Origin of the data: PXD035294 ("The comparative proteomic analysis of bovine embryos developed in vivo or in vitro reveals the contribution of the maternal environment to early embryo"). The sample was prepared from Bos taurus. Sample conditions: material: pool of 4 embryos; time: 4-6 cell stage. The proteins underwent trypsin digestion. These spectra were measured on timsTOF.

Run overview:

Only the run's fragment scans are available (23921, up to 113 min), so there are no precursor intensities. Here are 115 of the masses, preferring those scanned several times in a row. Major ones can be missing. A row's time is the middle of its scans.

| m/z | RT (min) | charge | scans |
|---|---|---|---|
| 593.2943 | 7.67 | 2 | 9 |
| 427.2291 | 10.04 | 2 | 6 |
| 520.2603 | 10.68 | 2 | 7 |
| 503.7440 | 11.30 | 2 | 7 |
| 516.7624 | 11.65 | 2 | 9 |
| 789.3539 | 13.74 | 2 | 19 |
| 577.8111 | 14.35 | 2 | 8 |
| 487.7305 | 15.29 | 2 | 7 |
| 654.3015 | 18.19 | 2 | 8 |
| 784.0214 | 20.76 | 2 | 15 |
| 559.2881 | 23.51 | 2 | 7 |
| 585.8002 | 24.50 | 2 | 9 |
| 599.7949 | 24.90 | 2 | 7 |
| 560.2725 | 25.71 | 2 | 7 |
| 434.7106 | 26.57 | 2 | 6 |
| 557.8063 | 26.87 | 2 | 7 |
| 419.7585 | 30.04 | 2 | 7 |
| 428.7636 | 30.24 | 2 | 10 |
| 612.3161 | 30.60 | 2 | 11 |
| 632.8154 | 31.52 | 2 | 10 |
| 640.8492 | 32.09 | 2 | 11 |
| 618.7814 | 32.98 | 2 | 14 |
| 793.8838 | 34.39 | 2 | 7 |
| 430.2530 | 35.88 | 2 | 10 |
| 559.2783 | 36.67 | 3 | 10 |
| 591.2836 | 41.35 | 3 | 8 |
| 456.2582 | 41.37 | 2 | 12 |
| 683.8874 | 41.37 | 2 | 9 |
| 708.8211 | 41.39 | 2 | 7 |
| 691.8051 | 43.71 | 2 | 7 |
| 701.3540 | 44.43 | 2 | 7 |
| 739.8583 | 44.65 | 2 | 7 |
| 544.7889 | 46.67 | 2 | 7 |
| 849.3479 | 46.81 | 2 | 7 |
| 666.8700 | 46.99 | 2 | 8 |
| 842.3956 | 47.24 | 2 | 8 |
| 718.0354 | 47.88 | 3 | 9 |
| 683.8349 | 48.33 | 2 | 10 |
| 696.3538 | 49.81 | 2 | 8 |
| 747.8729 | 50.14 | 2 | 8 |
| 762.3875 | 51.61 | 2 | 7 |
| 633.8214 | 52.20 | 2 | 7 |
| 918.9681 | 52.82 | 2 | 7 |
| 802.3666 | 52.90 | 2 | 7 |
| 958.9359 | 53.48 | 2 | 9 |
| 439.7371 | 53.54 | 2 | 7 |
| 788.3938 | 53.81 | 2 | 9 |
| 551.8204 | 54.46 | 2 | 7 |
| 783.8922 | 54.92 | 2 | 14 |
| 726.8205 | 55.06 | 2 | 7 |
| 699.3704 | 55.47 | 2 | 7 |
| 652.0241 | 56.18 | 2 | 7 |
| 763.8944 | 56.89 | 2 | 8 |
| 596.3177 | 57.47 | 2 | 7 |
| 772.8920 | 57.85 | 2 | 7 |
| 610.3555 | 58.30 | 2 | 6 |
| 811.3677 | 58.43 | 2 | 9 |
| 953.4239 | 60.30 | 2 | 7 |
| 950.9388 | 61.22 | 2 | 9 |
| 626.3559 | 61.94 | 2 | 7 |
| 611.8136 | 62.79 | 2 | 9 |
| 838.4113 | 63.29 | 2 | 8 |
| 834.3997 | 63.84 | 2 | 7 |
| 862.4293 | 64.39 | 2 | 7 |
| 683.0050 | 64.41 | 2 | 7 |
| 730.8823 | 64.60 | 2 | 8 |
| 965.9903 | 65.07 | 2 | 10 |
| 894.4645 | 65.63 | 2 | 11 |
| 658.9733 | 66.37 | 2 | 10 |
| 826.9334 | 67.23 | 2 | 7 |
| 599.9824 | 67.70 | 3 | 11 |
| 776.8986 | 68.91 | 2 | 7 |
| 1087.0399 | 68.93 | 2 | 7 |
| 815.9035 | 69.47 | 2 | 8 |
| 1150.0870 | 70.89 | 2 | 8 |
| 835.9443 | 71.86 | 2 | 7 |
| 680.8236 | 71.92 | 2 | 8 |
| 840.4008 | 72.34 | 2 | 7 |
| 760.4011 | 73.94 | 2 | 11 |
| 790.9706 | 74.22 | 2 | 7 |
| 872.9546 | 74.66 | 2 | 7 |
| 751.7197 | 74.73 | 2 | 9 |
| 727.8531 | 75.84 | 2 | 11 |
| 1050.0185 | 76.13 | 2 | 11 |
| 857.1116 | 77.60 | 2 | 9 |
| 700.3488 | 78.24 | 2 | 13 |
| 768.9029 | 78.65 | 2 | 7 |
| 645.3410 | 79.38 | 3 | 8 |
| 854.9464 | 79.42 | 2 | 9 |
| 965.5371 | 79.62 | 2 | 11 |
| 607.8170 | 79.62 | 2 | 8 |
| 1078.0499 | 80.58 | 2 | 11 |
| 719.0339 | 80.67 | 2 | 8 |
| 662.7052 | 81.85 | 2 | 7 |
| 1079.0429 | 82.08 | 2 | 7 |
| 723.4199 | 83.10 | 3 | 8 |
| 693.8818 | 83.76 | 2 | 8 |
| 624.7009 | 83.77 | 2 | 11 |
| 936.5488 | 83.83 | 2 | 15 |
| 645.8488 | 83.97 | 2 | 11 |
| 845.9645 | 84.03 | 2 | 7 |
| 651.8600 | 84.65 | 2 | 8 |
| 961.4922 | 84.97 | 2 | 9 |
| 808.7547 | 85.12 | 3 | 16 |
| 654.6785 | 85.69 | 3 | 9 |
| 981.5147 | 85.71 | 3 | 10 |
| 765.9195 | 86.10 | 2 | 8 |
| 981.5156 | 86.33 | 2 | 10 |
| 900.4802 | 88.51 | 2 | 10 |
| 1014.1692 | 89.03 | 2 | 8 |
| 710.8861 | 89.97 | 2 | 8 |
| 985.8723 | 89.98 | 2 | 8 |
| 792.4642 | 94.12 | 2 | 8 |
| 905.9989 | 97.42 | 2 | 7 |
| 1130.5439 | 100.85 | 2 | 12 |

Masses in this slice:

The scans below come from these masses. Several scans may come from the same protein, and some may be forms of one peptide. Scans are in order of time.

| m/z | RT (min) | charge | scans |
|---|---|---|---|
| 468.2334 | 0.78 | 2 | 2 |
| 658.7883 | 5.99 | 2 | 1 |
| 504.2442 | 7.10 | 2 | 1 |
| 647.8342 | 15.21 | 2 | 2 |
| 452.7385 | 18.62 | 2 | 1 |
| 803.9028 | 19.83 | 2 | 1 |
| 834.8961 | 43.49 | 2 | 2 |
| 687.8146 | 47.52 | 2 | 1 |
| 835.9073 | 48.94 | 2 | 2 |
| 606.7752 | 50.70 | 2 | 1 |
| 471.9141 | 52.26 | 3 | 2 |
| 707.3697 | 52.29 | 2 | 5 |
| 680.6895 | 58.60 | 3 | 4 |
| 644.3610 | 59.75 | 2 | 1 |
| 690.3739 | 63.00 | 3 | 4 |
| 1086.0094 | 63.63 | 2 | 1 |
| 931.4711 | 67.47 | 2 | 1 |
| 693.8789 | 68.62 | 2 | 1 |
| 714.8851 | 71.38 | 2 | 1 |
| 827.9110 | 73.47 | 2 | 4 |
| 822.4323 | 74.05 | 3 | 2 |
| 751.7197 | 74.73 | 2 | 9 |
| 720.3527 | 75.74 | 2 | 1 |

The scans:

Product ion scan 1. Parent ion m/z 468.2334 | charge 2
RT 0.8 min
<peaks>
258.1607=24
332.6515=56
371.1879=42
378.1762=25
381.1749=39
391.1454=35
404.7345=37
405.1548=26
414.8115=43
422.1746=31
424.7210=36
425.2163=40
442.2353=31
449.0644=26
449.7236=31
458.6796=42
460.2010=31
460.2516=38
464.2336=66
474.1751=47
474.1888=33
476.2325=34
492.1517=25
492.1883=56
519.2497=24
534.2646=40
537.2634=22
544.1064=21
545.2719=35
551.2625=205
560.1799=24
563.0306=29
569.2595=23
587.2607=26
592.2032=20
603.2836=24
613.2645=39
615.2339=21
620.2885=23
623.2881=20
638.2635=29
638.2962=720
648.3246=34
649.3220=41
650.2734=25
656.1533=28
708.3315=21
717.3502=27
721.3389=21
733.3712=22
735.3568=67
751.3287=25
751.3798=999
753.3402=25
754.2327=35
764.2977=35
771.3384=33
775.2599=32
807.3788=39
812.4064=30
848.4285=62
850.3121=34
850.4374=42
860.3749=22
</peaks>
Fragment ions: y4 = 464.2336; y5 +S = 551.2625; y6 +S = 638.2962; y7 +I = 751.3798; y8 +P = 848.4285; y8++ = 424.7210; y6-H2O = 620.2885; y7-H2O = 733.3712; b8-H2O = 771.3384
Call: SPISSTSEK
Confidence: 99%

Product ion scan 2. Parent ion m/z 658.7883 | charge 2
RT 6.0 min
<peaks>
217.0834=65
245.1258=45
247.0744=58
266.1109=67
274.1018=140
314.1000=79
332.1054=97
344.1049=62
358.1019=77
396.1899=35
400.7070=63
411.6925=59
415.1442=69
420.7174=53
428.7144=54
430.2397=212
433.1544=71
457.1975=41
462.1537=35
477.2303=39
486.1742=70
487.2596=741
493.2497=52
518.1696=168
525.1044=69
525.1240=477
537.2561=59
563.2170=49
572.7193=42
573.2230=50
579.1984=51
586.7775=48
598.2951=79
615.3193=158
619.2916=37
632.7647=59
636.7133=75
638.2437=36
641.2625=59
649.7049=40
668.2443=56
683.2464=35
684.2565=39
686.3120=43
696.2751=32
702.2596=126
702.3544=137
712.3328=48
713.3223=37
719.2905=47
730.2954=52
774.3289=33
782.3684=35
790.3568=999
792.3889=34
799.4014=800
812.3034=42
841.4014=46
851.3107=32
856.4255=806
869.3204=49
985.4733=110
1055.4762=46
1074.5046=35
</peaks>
Fragment ions: y4 = 430.2397; y5 +G = 487.2596; y6 +Q = 615.3193; y7 +S = 702.3544; y8 +P = 799.4014; y9 +G = 856.4255; y9++ = 428.7144; y10 +E = 985.4733; b3 +EDS = 332.1054; b5 +EG = 518.1696; b7 +PS = 702.2596; y2-NH3 = 245.1258; y6-NH3 = 598.2951; y8-NH3 = 782.3684; y11-NH3 = 1055.4762; b3-H2O = 314.1000; b7-H2O = 684.2565; b8-H2O = 812.3034; b9-H2O = 869.3204; a2 = 217.0834; int SEG = 274.1018
Call: EDSEGPSQGPASR
Confidence: 99%

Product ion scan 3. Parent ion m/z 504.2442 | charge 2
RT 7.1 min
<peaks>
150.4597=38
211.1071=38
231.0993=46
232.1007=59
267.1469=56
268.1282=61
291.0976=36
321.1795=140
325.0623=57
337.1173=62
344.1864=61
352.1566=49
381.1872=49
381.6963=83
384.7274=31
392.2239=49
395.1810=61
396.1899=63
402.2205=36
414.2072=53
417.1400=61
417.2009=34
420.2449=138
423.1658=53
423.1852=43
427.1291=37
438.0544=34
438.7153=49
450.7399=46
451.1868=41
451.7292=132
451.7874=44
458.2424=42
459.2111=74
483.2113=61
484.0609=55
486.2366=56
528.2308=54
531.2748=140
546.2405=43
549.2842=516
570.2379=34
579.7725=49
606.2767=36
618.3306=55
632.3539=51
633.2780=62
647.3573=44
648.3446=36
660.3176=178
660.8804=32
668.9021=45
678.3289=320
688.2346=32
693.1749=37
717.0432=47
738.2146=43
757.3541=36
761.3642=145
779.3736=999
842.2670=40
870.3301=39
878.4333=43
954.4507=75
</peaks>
Fragment ions: y3 +SSK = 321.1795; y4 +V = 420.2449; y5 +E = 549.2842; y6 +E = 678.3289; y7 +T = 779.3736; y8 +V = 878.4333; b4 = 459.2111; y5-H2O = 531.2748; y6-H2O = 660.3176; y7-H2O = 761.3642; y7-H2O++ = 381.1872; b2-H2O = 211.1071; b5-H2O = 570.2379; int TE = 231.0993
Call: EVTEEVSSK
Confidence: 99%

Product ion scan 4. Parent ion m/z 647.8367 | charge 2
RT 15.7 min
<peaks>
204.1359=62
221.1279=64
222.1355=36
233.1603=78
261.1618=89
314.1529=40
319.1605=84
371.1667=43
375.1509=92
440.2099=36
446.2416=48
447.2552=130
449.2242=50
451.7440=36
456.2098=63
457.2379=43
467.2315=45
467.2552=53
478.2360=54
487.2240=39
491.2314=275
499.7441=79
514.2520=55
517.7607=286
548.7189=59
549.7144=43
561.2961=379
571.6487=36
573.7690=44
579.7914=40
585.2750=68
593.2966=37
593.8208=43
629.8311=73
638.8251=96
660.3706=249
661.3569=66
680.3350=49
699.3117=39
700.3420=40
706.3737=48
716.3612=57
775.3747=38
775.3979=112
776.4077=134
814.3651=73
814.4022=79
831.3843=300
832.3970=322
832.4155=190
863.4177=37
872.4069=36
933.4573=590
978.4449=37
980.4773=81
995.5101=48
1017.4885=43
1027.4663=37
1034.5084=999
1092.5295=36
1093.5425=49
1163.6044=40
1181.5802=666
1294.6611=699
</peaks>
Fragment ions: y2 +GK = 204.1359; y3 +D = 319.1605; y4 +K = 447.2552; y5 +N = 561.2961; y6 +V = 660.3706; y7 +D = 775.3979; y8 +G = 832.4155; y9 +T = 933.4573; y9++ = 467.2315; y10 +T = 1034.5084; y10++ = 517.7607; y11 +F = 1181.5802; b2 +IF = 261.1618; y8-H2O = 814.4022; y10-NH3 = 1017.4885; b7-H2O = 716.3612; b8-NH3 = 831.3843; a2 = 233.1603; precursor-H2O++ = 638.8251; precursor = 1294.6611; int TTGD = 375.1509; int DVNK = 457.2379
Call: IFTTGDVNKDGK
Confidence: 99%

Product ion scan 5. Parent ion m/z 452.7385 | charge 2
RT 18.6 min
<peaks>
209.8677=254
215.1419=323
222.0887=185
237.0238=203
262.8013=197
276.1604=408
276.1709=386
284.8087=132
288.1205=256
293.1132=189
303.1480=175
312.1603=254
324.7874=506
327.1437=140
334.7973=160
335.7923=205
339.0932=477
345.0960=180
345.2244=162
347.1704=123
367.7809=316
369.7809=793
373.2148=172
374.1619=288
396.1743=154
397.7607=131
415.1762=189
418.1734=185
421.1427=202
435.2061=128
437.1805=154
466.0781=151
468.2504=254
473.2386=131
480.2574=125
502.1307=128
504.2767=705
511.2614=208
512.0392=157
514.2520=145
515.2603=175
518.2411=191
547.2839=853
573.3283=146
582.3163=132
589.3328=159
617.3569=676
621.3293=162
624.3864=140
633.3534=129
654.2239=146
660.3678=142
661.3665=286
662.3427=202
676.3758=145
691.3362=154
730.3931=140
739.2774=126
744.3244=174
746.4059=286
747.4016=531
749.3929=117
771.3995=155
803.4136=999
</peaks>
Fragment ions: y2 +TR = 276.1709; y4 +ID = 504.2767; y5 +L = 617.3569; y6 +E = 746.4059; y7 +G = 803.4136; b3 +TGE = 288.1205; y3-NH3 = 374.1619
Call: TGELIDTR
Confidence: 80%

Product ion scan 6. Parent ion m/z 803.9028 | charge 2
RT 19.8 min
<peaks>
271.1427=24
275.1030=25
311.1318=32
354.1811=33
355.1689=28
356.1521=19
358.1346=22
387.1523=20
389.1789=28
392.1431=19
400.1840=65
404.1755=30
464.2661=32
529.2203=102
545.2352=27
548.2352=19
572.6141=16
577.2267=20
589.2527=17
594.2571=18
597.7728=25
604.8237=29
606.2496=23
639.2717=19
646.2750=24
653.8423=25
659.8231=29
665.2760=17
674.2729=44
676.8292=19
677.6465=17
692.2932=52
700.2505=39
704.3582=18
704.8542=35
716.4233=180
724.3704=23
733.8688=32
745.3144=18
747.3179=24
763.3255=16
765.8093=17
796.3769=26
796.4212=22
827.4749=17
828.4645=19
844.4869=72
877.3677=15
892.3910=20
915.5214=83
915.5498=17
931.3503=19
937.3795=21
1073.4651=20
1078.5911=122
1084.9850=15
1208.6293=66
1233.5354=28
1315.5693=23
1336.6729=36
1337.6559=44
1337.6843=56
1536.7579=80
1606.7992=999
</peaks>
Fragment ions: y6 = 716.4233; y7 +Q = 844.4869; y8 +A = 915.5214; y9 +Y = 1078.5911; y11 +EE = 1336.6729; y12++ +A = 704.3582; b4 = 271.1427; b5 +E = 400.1840; b6 +E = 529.2203; b7 +Y = 692.2932; b8 +A = 763.3255; b12 = 1233.5354; y7-NH3 = 827.4749; y11-H2O++ = 659.8231; y13-NH3++ = 724.3704; b7-H2O = 674.2729; b8-H2O = 745.3144; b13-NH3 = 1315.5693; precursor = 1606.7992; int GAEE = 387.1523; y11 13C = 1337.6843
Call: AAGAEEYAQQDVVKK
Confidence: 99%

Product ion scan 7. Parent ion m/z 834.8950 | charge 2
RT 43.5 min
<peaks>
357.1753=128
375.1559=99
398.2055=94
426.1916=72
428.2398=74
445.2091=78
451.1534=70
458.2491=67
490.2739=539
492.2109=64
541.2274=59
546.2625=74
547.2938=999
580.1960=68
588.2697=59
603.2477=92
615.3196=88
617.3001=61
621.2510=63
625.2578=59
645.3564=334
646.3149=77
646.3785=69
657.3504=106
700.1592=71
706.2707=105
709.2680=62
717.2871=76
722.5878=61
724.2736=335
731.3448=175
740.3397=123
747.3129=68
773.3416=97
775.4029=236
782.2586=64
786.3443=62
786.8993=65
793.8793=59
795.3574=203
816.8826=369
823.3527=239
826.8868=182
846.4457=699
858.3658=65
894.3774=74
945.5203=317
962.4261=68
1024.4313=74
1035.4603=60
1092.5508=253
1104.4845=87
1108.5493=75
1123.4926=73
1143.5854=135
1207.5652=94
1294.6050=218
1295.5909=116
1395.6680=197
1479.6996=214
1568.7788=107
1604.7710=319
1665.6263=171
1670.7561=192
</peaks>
Fragment ions: y4 = 490.2739; y5 +G = 547.2938; y6 +V = 646.3785; y7 +E = 775.4029; y8 +A = 846.4457; y9 +V = 945.5203; y10 +M[Oxidation] = 1092.5508; y11 +D = 1207.5652; y12 +S = 1294.6050; y13 +T = 1395.6680; b7 = 724.2736; b8 +V = 823.3527; b9 +A = 894.3774; y14-NH3 = 1479.6996; y14-NH3++ = 740.3397; b4-H2O = 357.1753; b7-H2O = 706.2707; b11-H2O = 1104.4845; a8 = 795.3574
Call: ATTTSDM[Oxidation]VAEVGPAFR
Confidence: 99%

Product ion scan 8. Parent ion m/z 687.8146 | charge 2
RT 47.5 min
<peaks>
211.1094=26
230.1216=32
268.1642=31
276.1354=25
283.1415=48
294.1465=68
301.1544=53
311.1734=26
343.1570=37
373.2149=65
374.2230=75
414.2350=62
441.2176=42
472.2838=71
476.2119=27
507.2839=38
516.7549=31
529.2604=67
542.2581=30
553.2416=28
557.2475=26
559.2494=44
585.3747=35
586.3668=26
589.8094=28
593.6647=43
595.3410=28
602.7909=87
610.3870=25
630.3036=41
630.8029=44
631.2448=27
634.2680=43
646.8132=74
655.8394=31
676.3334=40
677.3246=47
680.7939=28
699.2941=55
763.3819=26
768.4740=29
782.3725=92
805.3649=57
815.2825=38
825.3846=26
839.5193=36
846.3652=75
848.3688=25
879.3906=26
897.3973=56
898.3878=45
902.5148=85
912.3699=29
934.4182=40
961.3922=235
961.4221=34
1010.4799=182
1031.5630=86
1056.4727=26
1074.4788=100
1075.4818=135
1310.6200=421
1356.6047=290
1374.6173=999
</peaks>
Fragment ions: y2 +M[Oxidation]K = 294.1465; y3 +F = 441.2176; y5 +EE = 699.2941; y6 +F = 846.3652; y7 +D = 961.3922; y8 +L = 1074.4788; y10++ +GK = 630.3036; b3 +DGK = 301.1544; b4 +L = 414.2350; b5 +D = 529.2604; b6 +F = 676.3334; b7 +E = 805.3649; b8 +E = 934.4182; y2-H2O = 276.1354; y4-NH3 = 553.2416; y6-CH4SO = 782.3725; y7-CH4SO = 897.3973; y8-CH4SO = 1010.4799; y8-H2O = 1056.4727; b3-H2O = 283.1415; precursor = 1374.6173; y10++ 13C = 630.8029
Call: DGKLDFEEFM[Oxidation]K
Confidence: 99%
Likely co-fragmented peptide: DNIQAM[Oxidation]VIVPTR, charge 2, m/z 686.87; its peaks: y4 = 472.2838; b5 = 542.2581; y5 = 585.3747; y8 = 902.5148

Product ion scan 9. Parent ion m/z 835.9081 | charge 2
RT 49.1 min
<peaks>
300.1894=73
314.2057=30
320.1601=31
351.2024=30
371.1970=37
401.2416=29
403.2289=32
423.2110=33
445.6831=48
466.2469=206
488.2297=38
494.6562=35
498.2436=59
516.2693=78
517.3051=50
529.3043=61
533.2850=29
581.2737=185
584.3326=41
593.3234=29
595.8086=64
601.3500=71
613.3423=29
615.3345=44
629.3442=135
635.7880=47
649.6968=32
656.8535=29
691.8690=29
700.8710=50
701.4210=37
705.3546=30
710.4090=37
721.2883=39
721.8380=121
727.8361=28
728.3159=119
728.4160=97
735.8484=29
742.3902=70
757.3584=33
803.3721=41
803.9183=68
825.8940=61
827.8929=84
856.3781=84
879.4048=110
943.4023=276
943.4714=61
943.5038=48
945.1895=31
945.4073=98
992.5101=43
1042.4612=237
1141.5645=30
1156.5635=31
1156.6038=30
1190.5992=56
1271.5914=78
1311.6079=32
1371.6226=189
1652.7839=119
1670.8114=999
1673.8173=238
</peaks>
Fragment ions: y4 = 466.2469; y5 +D = 581.2737; y6 +M[Oxidation] = 728.3159; y7 +Q = 856.3781; y8 +S = 943.4023; y9 +V = 1042.4612; y11++ +DL = 635.7880; y12 +T = 1371.6226; y13++ +V = 735.8484; b3 +SIV = 300.1894; b4 +T = 401.2416; b5 +D = 516.2693; b6 +L = 629.3442; b7 +V = 728.4160; b9 +SQ = 943.5038; y8-CH4SO = 879.4048; b5-H2O = 498.2436; b7-H2O = 710.4090; b11-CH4SO = 1141.5645; a6 = 601.3500; precursor = 1670.8114; int IVT = 314.2057
Call: SIVTDLVSQM[Oxidation]DPHGR
Confidence: 99%

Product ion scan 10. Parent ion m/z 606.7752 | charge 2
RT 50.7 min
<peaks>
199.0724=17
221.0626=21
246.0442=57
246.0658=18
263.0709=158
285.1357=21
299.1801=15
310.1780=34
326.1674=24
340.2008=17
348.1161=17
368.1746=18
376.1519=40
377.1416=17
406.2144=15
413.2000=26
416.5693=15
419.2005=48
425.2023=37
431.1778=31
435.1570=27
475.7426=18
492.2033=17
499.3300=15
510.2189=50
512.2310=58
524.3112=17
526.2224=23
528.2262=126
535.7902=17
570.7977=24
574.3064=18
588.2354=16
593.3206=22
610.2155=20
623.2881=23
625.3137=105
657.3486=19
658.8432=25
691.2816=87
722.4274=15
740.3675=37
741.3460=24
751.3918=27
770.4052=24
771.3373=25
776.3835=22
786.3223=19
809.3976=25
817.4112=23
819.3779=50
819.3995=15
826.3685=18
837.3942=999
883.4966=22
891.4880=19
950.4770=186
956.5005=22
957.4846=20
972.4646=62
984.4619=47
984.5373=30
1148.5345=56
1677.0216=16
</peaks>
Fragment ions: y2 +YK = 310.1780; y3 +D = 425.2023; y4 +S = 512.2310; y5 +L = 625.3137; y7 +PD = 837.3942; y7++ = 419.2005; y8 +I = 950.4770; y8++ = 475.7426; b2 +DM[Oxidation] = 263.0709; b3 +I = 376.1519; b5 +PD = 588.2354; y7-H2O = 819.3779; b2-CH4SO = 199.0724; int IPD = 326.1674; int PDLS = 413.2000; int DLSD = 431.1778; int PDLSD = 528.2262
Call: DM[Oxidation]IPDLSDYK
Confidence: 99%

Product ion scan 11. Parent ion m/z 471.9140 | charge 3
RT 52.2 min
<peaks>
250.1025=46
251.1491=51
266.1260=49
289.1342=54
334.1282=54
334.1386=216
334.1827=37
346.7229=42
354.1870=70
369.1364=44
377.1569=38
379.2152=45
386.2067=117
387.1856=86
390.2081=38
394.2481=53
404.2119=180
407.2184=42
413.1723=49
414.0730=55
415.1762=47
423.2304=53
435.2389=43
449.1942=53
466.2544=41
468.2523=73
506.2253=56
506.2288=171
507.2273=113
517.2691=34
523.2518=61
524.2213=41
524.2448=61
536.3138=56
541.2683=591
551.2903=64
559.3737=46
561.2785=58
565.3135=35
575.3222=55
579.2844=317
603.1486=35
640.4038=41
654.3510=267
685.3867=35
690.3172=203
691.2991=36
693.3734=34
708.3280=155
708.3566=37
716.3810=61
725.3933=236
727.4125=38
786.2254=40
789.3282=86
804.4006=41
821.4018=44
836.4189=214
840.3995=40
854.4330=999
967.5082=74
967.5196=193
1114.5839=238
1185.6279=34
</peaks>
Fragment ions: y3 +QEK = 404.2119; y4 +H = 541.2683; y5 +L = 654.3510; y6 +A = 725.3933; y7 +E = 854.4330; y8 +I = 967.5196; y9 +F = 1114.5839; y10 +A = 1185.6279; y3-H2O = 386.2067; y3-NH3 = 387.1856; y4-NH3 = 524.2448; y6-NH3 = 708.3566; y7-H2O = 836.4189; b10-NH3++ = 561.2785; int LH = 251.1491; int HQ = 266.1260; int DAF = 334.1386
Call: LDAFIEALHQEK
Confidence: 99%

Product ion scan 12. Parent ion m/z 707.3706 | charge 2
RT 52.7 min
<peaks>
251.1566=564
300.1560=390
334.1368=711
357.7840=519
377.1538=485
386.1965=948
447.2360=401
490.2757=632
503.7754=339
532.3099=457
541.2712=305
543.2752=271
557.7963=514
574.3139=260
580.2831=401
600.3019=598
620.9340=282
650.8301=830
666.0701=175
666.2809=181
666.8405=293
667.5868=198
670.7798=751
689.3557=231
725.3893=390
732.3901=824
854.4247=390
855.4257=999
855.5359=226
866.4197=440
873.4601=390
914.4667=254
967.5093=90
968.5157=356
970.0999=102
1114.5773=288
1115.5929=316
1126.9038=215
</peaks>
Same neutral mass as scan 11, at another charge and at about the same time. The peaks in common include that scan's y4, y6, y7, y8 and y9.
Fragment ions: y4 = 541.2712; y6 +AL = 725.3893; y7 +E = 854.4247; y8 +I = 967.5093; y9 +F = 1114.5773; y9++ = 557.7963; y11++ +DA = 650.8301; b3 +LDA = 300.1560; b6 +FIE = 689.3557; b8 +AL = 873.4601; y3-H2O = 386.1965; int DAF = 334.1368
Call: LDAFIEALHQEK
Confidence: 99%

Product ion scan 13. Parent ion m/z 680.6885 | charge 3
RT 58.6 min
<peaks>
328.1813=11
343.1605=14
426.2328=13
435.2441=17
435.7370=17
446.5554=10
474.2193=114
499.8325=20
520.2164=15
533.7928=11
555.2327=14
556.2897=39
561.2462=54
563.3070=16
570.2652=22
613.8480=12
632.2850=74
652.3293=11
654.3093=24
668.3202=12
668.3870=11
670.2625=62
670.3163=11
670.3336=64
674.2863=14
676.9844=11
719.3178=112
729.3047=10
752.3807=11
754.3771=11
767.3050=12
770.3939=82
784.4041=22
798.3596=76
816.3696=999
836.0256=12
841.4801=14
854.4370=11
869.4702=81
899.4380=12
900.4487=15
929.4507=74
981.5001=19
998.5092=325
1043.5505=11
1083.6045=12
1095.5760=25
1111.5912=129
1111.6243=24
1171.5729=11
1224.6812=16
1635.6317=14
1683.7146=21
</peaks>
Fragment ions: y4 = 474.2193; y5 +S = 561.2462; y6 +A = 632.2850; y7 +S = 719.3178; y8 +P = 816.3696; y9 +L = 929.4507; y11 +EI = 1171.5729; b7 = 770.3939; b8 +V = 869.4702; b8++ = 435.2441; b9 +E = 998.5092; b10 +I = 1111.5912; b10++ = 556.2897; b11 +L = 1224.6812; y8-H2O = 798.3596; b6-NH3 = 654.3093; b7-H2O = 752.3807; b8-H2O++ = 426.2328; b9-NH3 = 981.5001; a10 = 1083.6045; int EVN = 343.1605
Call: AKEEVNVVEILPSASPDDK
Confidence: 99%

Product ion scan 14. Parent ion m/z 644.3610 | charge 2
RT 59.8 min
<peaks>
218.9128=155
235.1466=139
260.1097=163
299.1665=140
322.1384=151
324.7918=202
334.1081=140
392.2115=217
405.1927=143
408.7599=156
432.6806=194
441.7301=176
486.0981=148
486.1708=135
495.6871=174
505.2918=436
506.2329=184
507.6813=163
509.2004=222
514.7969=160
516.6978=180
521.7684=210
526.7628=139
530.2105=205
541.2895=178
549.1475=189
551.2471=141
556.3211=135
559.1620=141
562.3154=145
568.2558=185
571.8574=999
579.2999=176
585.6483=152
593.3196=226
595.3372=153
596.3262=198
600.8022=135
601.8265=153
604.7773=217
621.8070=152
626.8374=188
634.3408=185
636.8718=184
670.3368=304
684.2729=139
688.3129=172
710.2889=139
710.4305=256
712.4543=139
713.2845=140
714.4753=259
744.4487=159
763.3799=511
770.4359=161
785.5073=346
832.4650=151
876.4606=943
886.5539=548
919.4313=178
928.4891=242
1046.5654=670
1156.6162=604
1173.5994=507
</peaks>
Fragment ions: y4 = 392.2115; y5 +I = 505.2918; y6 +E = 634.3408; y7 +E = 763.3799; y8 +L = 876.4606; y10 +GL = 1046.5654; b3 +IQG = 299.1665; y11-H2O = 1156.6162; y11-NH3++ = 579.2999
Call: IQGLLEEIGSTK
Confidence: 99%

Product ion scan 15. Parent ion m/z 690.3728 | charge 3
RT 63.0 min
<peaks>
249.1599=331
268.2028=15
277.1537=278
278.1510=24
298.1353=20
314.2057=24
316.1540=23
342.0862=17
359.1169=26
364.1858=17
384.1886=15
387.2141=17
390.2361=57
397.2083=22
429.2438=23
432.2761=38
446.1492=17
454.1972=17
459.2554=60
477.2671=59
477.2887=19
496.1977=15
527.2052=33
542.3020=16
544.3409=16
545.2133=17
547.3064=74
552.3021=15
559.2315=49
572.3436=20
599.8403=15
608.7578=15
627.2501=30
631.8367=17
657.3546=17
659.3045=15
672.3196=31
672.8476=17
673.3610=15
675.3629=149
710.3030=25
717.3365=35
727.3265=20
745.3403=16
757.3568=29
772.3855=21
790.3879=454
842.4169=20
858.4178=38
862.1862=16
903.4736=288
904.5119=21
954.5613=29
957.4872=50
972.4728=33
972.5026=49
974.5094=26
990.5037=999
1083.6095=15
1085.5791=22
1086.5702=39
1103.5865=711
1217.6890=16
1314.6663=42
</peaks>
Fragment ions: -
Call: unidentified

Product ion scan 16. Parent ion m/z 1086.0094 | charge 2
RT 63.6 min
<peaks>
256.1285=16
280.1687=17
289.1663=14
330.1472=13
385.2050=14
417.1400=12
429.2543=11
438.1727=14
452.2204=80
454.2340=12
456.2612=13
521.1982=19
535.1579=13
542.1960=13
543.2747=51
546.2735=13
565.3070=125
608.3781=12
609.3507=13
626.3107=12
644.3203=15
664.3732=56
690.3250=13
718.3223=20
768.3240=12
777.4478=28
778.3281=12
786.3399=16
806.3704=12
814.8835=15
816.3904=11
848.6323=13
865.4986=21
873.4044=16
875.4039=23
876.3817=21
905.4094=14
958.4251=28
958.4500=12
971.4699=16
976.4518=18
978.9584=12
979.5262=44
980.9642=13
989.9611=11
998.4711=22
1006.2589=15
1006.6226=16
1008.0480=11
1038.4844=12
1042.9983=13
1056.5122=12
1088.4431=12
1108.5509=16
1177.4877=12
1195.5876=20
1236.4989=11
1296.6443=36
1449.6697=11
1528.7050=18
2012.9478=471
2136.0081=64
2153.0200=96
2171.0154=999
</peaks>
Fragment ions: y2 +NR = 289.1663; y3 +Y = 452.2204; y4 +L = 565.3070; y5 +V = 664.3732; y6 +L = 777.4478; y8 +DS = 979.5262; y9 +E = 1108.5509; y10 +S = 1195.5876; y11 +T = 1296.6443; y14++ +TC[Carbamidomethyl]A = 814.8835; y17++ +SLS = 958.4500; y18 +P = 2012.9478; b3 +SAP = 256.1285; b6 +SLS = 543.2747; b7 +T = 644.3203; b9 +C[Carbamidomethyl]A = 875.4039; b10 +T = 976.4518; y14-NH3++ = 806.3704; y18-NH3++ = 998.4711; b7-H2O = 626.3107; b8-H2O = 786.3399; b10-H2O = 958.4251; precursor = 2171.0154; int PSLS = 385.2050
Call: SAPSLSTC[Carbamidomethyl]ATSEDSLVLYNR
Confidence: 99%

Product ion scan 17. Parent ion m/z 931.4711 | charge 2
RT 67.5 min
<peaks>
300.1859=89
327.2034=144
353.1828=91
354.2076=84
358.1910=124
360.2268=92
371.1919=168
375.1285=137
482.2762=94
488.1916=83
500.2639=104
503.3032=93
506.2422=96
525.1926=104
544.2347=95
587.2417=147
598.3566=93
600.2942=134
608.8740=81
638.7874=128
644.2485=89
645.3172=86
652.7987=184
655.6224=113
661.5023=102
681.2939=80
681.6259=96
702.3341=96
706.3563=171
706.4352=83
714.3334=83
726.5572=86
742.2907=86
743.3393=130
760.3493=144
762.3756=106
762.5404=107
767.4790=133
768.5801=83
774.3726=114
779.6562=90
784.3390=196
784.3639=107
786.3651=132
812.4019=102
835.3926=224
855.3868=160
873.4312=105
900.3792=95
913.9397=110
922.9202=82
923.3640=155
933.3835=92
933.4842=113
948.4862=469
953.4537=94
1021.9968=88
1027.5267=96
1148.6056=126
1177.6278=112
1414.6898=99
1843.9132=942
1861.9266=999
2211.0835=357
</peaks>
Fragment ions: y4 = 506.2422; y6 +SI = 706.3563; y7 +E = 835.3926; y8 +L = 948.4862; y10 +SI = 1148.6056; b3 +QLE = 371.1919; b5 +TQ = 600.2942; b6 +N = 714.3334; b9 +SIL = 1027.5267; b3-H2O = 353.1828; b7-NH3 = 784.3390; precursor = 1861.9266
Call: QLETQNSILESIETEK
Confidence: 90%

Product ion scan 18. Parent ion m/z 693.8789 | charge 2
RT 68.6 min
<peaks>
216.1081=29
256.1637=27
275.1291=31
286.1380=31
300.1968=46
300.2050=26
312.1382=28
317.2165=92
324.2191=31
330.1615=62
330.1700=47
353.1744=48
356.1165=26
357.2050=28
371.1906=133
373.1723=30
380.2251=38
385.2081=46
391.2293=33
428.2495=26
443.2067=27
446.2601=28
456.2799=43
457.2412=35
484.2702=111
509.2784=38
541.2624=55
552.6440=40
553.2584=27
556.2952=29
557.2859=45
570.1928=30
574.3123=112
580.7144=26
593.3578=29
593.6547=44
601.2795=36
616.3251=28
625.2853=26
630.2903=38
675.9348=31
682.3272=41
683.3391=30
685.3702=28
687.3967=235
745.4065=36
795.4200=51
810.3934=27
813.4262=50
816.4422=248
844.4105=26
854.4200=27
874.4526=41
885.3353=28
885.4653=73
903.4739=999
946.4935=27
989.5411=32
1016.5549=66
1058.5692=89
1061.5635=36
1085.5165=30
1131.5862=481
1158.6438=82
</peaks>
Fragment ions: y3 +GLK = 317.2165; y4 +E = 446.2601; y5 +Q = 574.3123; y6 +L = 687.3967; y7 +E = 816.4422; y8 +S = 903.4739; y9 +I = 1016.5549; y10 +D = 1131.5862; b3 +GVV = 256.1637; b4 +D = 371.1906; b5 +I = 484.2702; b8 +SEL = 813.4262; y4-H2O = 428.2495; y5-H2O = 556.2952; y5-NH3 = 557.2859; y8-H2O = 885.4653; b4-H2O = 353.1744; b7-H2O = 682.3272; b8-H2O = 795.4200; a5 = 456.2799; precursor-NH3++ = 685.3702; int ISE = 330.1615
Call: GVVDISELQEGLK
Confidence: 99%

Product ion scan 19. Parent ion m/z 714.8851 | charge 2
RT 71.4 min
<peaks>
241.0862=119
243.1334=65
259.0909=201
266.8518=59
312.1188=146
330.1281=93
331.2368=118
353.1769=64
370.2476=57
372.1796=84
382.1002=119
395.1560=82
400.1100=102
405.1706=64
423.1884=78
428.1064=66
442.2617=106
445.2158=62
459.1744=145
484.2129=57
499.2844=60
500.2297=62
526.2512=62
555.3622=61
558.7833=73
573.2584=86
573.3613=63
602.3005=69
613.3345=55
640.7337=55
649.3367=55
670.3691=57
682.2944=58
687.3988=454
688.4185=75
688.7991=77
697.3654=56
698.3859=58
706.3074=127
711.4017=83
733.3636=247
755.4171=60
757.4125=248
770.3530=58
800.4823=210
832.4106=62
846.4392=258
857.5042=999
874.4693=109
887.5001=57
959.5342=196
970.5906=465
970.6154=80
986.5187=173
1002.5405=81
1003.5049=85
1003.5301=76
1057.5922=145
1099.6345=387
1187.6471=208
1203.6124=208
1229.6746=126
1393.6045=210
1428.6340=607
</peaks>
Fragment ions: y3 +ALK = 331.2368; y5 +LE = 573.3613; y6 +N = 687.3988; y7 +L = 800.4823; y8 +G = 857.5042; y9 +L = 970.5906; y10 +E = 1099.6345; b3 +EAE = 330.1281; b4 +E = 459.1744; y4-H2O = 442.2617; y6-NH3 = 670.3691; b3-H2O = 312.1188
Call: EAEELGLNLEALK
Confidence: 98%

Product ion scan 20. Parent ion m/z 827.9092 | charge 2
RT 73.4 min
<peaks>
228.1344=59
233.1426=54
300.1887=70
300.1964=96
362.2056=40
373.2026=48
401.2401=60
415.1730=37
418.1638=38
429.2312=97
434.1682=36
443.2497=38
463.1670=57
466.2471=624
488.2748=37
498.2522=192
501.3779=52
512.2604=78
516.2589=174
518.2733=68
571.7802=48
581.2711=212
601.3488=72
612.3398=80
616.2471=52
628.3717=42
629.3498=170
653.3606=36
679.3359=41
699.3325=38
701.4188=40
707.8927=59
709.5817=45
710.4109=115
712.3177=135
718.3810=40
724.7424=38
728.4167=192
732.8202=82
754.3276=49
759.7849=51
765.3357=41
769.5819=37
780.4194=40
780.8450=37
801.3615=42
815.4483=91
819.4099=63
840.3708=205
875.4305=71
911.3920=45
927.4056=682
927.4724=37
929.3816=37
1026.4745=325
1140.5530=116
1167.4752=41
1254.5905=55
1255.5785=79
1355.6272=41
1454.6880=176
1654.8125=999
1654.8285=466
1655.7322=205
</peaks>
Compared with scan 9, the neutral mass is about 16.00 Da lighter. Recurring here: scan 9's b3, b4, b5, b6, b7, y4 and y5. Moved by the same mass: that scan's y6 to 712.3177, y7 to 840.3708, y8 to 927.4056, y9 to 1026.4745, y12 to 1355.6272.
Fragment ions: y4 = 466.2471; y5 +D = 581.2711; y6 +M = 712.3177; y7 +Q = 840.3708; y8 +S = 927.4056; y9 +V = 1026.4745; y11 +DL = 1254.5905; y12 +T = 1355.6272; y13 +V = 1454.6880; b3 +SIV = 300.1887; b4 +T = 401.2401; b5 +D = 516.2589; b6 +L = 629.3498; b7 +V = 728.4167; b8 +S = 815.4483; b5-H2O = 498.2522; b7-H2O = 710.4109; a6 = 601.3488; precursor-NH3++ = 819.4099; precursor = 1654.8125; int IVTD = 429.2312
Call: SIVTDLVSQMDPHGR
Confidence: 99%

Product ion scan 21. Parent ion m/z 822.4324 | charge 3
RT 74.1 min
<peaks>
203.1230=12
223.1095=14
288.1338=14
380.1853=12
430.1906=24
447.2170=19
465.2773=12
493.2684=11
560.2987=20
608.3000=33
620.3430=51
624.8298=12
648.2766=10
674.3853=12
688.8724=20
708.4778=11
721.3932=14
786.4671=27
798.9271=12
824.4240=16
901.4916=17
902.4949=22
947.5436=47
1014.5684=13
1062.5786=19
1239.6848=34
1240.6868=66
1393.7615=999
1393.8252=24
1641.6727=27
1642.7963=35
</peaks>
Fragment ions: -
Call: no peptide assigned

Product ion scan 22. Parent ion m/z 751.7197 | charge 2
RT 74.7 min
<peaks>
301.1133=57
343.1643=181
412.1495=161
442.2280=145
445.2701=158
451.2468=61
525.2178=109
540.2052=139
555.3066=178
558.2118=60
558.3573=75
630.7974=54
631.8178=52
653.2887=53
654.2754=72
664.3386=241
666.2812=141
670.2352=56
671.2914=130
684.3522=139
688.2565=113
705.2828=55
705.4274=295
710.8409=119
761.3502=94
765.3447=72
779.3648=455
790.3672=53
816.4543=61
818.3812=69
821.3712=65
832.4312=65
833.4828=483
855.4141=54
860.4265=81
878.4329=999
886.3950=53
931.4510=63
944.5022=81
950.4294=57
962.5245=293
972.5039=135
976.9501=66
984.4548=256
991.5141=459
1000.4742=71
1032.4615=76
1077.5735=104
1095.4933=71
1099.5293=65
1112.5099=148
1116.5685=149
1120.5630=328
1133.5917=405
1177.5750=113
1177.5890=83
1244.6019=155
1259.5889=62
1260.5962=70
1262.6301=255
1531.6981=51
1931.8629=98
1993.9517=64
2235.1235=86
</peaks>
Fragment ions: -
Call: not identified

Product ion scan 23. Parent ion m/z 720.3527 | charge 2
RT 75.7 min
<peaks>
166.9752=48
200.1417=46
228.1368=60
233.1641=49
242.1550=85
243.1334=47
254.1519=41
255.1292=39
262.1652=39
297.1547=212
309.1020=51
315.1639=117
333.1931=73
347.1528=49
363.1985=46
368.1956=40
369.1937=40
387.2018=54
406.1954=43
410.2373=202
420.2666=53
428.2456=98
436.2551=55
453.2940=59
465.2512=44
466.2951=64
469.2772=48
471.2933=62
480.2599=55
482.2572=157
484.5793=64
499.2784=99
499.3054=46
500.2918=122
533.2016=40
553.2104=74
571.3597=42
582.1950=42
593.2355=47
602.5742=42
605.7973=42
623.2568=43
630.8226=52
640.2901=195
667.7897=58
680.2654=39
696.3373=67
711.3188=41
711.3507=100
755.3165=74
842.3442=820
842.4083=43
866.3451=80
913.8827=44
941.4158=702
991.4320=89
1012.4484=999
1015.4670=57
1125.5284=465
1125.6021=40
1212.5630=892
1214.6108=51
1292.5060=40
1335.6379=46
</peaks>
Fragment ions: y2 +WK = 333.1931; y3 +F = 480.2599; y4 +C[Carbamidomethyl] = 640.2901; y5 +D = 755.3165; y6 +S = 842.3442; y7 +V = 941.4158; y8 +A = 1012.4484; y9 +L = 1125.5284; y10 +S = 1212.5630; b2 +NL = 228.1368; b3 +S = 315.1639; b4 +L = 428.2456; b5 +A = 499.2784; y4-NH3 = 623.2568; b3-H2O = 297.1547; b4-H2O = 410.2373; b5-NH3 = 482.2572; a2 = 200.1417; precursor-H2O++ = 711.3507
Call: NLSLAVSDC[Carbamidomethyl]FWK
Confidence: 99%

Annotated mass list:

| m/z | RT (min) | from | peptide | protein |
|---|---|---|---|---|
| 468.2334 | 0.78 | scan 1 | SPISSTSEK | NPM2 |
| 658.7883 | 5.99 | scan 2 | EDSEGPSQGPASR | CHGA |
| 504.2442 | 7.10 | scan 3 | EVTEEVSSK | CHGA |
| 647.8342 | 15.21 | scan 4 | IFTTGDVNKDGK | SLC25A24 |
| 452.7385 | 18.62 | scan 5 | TGELIDTR (uncertain) | FAM3C, if the peptide is right |
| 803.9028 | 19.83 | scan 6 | AAGAEEYAQQDVVKK | CNP |
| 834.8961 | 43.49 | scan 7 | ATTTSDM[Oxidation]VAEVGPAFR | NAXD |
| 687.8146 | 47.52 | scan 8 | DGKLDFEEFM[Oxidation]K | SLC25A24 |
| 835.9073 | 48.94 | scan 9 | SIVTDLVSQM[Oxidation]DPHGR | OPA1 |
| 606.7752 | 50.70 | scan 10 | DM[Oxidation]IPDLSDYK | OPA1 |
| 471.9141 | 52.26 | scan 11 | LDAFIEALHQEK | OPA1 |
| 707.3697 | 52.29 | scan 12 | LDAFIEALHQEK | OPA1 |
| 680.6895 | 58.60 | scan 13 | AKEEVNVVEILPSASPDDK | NPM2 |
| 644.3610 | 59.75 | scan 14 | IQGLLEEIGSTK | CENPE |
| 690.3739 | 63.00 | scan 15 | unassigned | - |
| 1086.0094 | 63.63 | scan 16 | SAPSLSTC[Carbamidomethyl]ATSEDSLVLYNR | EPRS1 |
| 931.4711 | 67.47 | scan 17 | QLETQNSILESIETEK | CENPE |
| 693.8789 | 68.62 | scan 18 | GVVDISELQEGLK | SLC25A24 |
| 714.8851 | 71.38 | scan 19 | EAEELGLNLEALK | CENPE |
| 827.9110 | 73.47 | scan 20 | SIVTDLVSQMDPHGR | OPA1 |
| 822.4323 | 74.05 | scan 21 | unassigned | - |
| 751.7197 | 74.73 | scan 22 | unassigned | - |
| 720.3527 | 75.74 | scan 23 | NLSLAVSDC[Carbamidomethyl]FWK | OPA1 |

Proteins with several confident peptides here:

- Scans 1 and 13: 2 peptides of Nucleoplasmin-2 (NPM2, D2DSG3). These scans cover residues 4-12 and 55-73 of its 200 residues.
- Scans 2 and 3: 2 peptides of Chromogranin-A (CHGA, P05059). These scans cover residues 119-127 and 198-210 of its 449 residues.
- Scans 4, 8 and 18: 3 peptides of Mitochondrial adenyl nucleotide antiporter SLC25A24 (SLC25A24, A5PJZ1). These scans cover residues 37-49 and 63-82 of its 477 residues.
- Scans 9, 10, 11, 12, 20 and 23: 4 peptides of Dynamin-like GTPase OPA1, mitochondrial (OPA1, A0A3Q1LJL3). These scans cover residues 124-133, 517-531, 614-625 and 1020-1031 of its 1031 residues.
- Scans 14, 17 and 19: 3 peptides of Centromere-associated protein E (CENPE, E1BG49). These scans cover residues 839-850, 902-914 and 1747-1762 of its 2640 residues.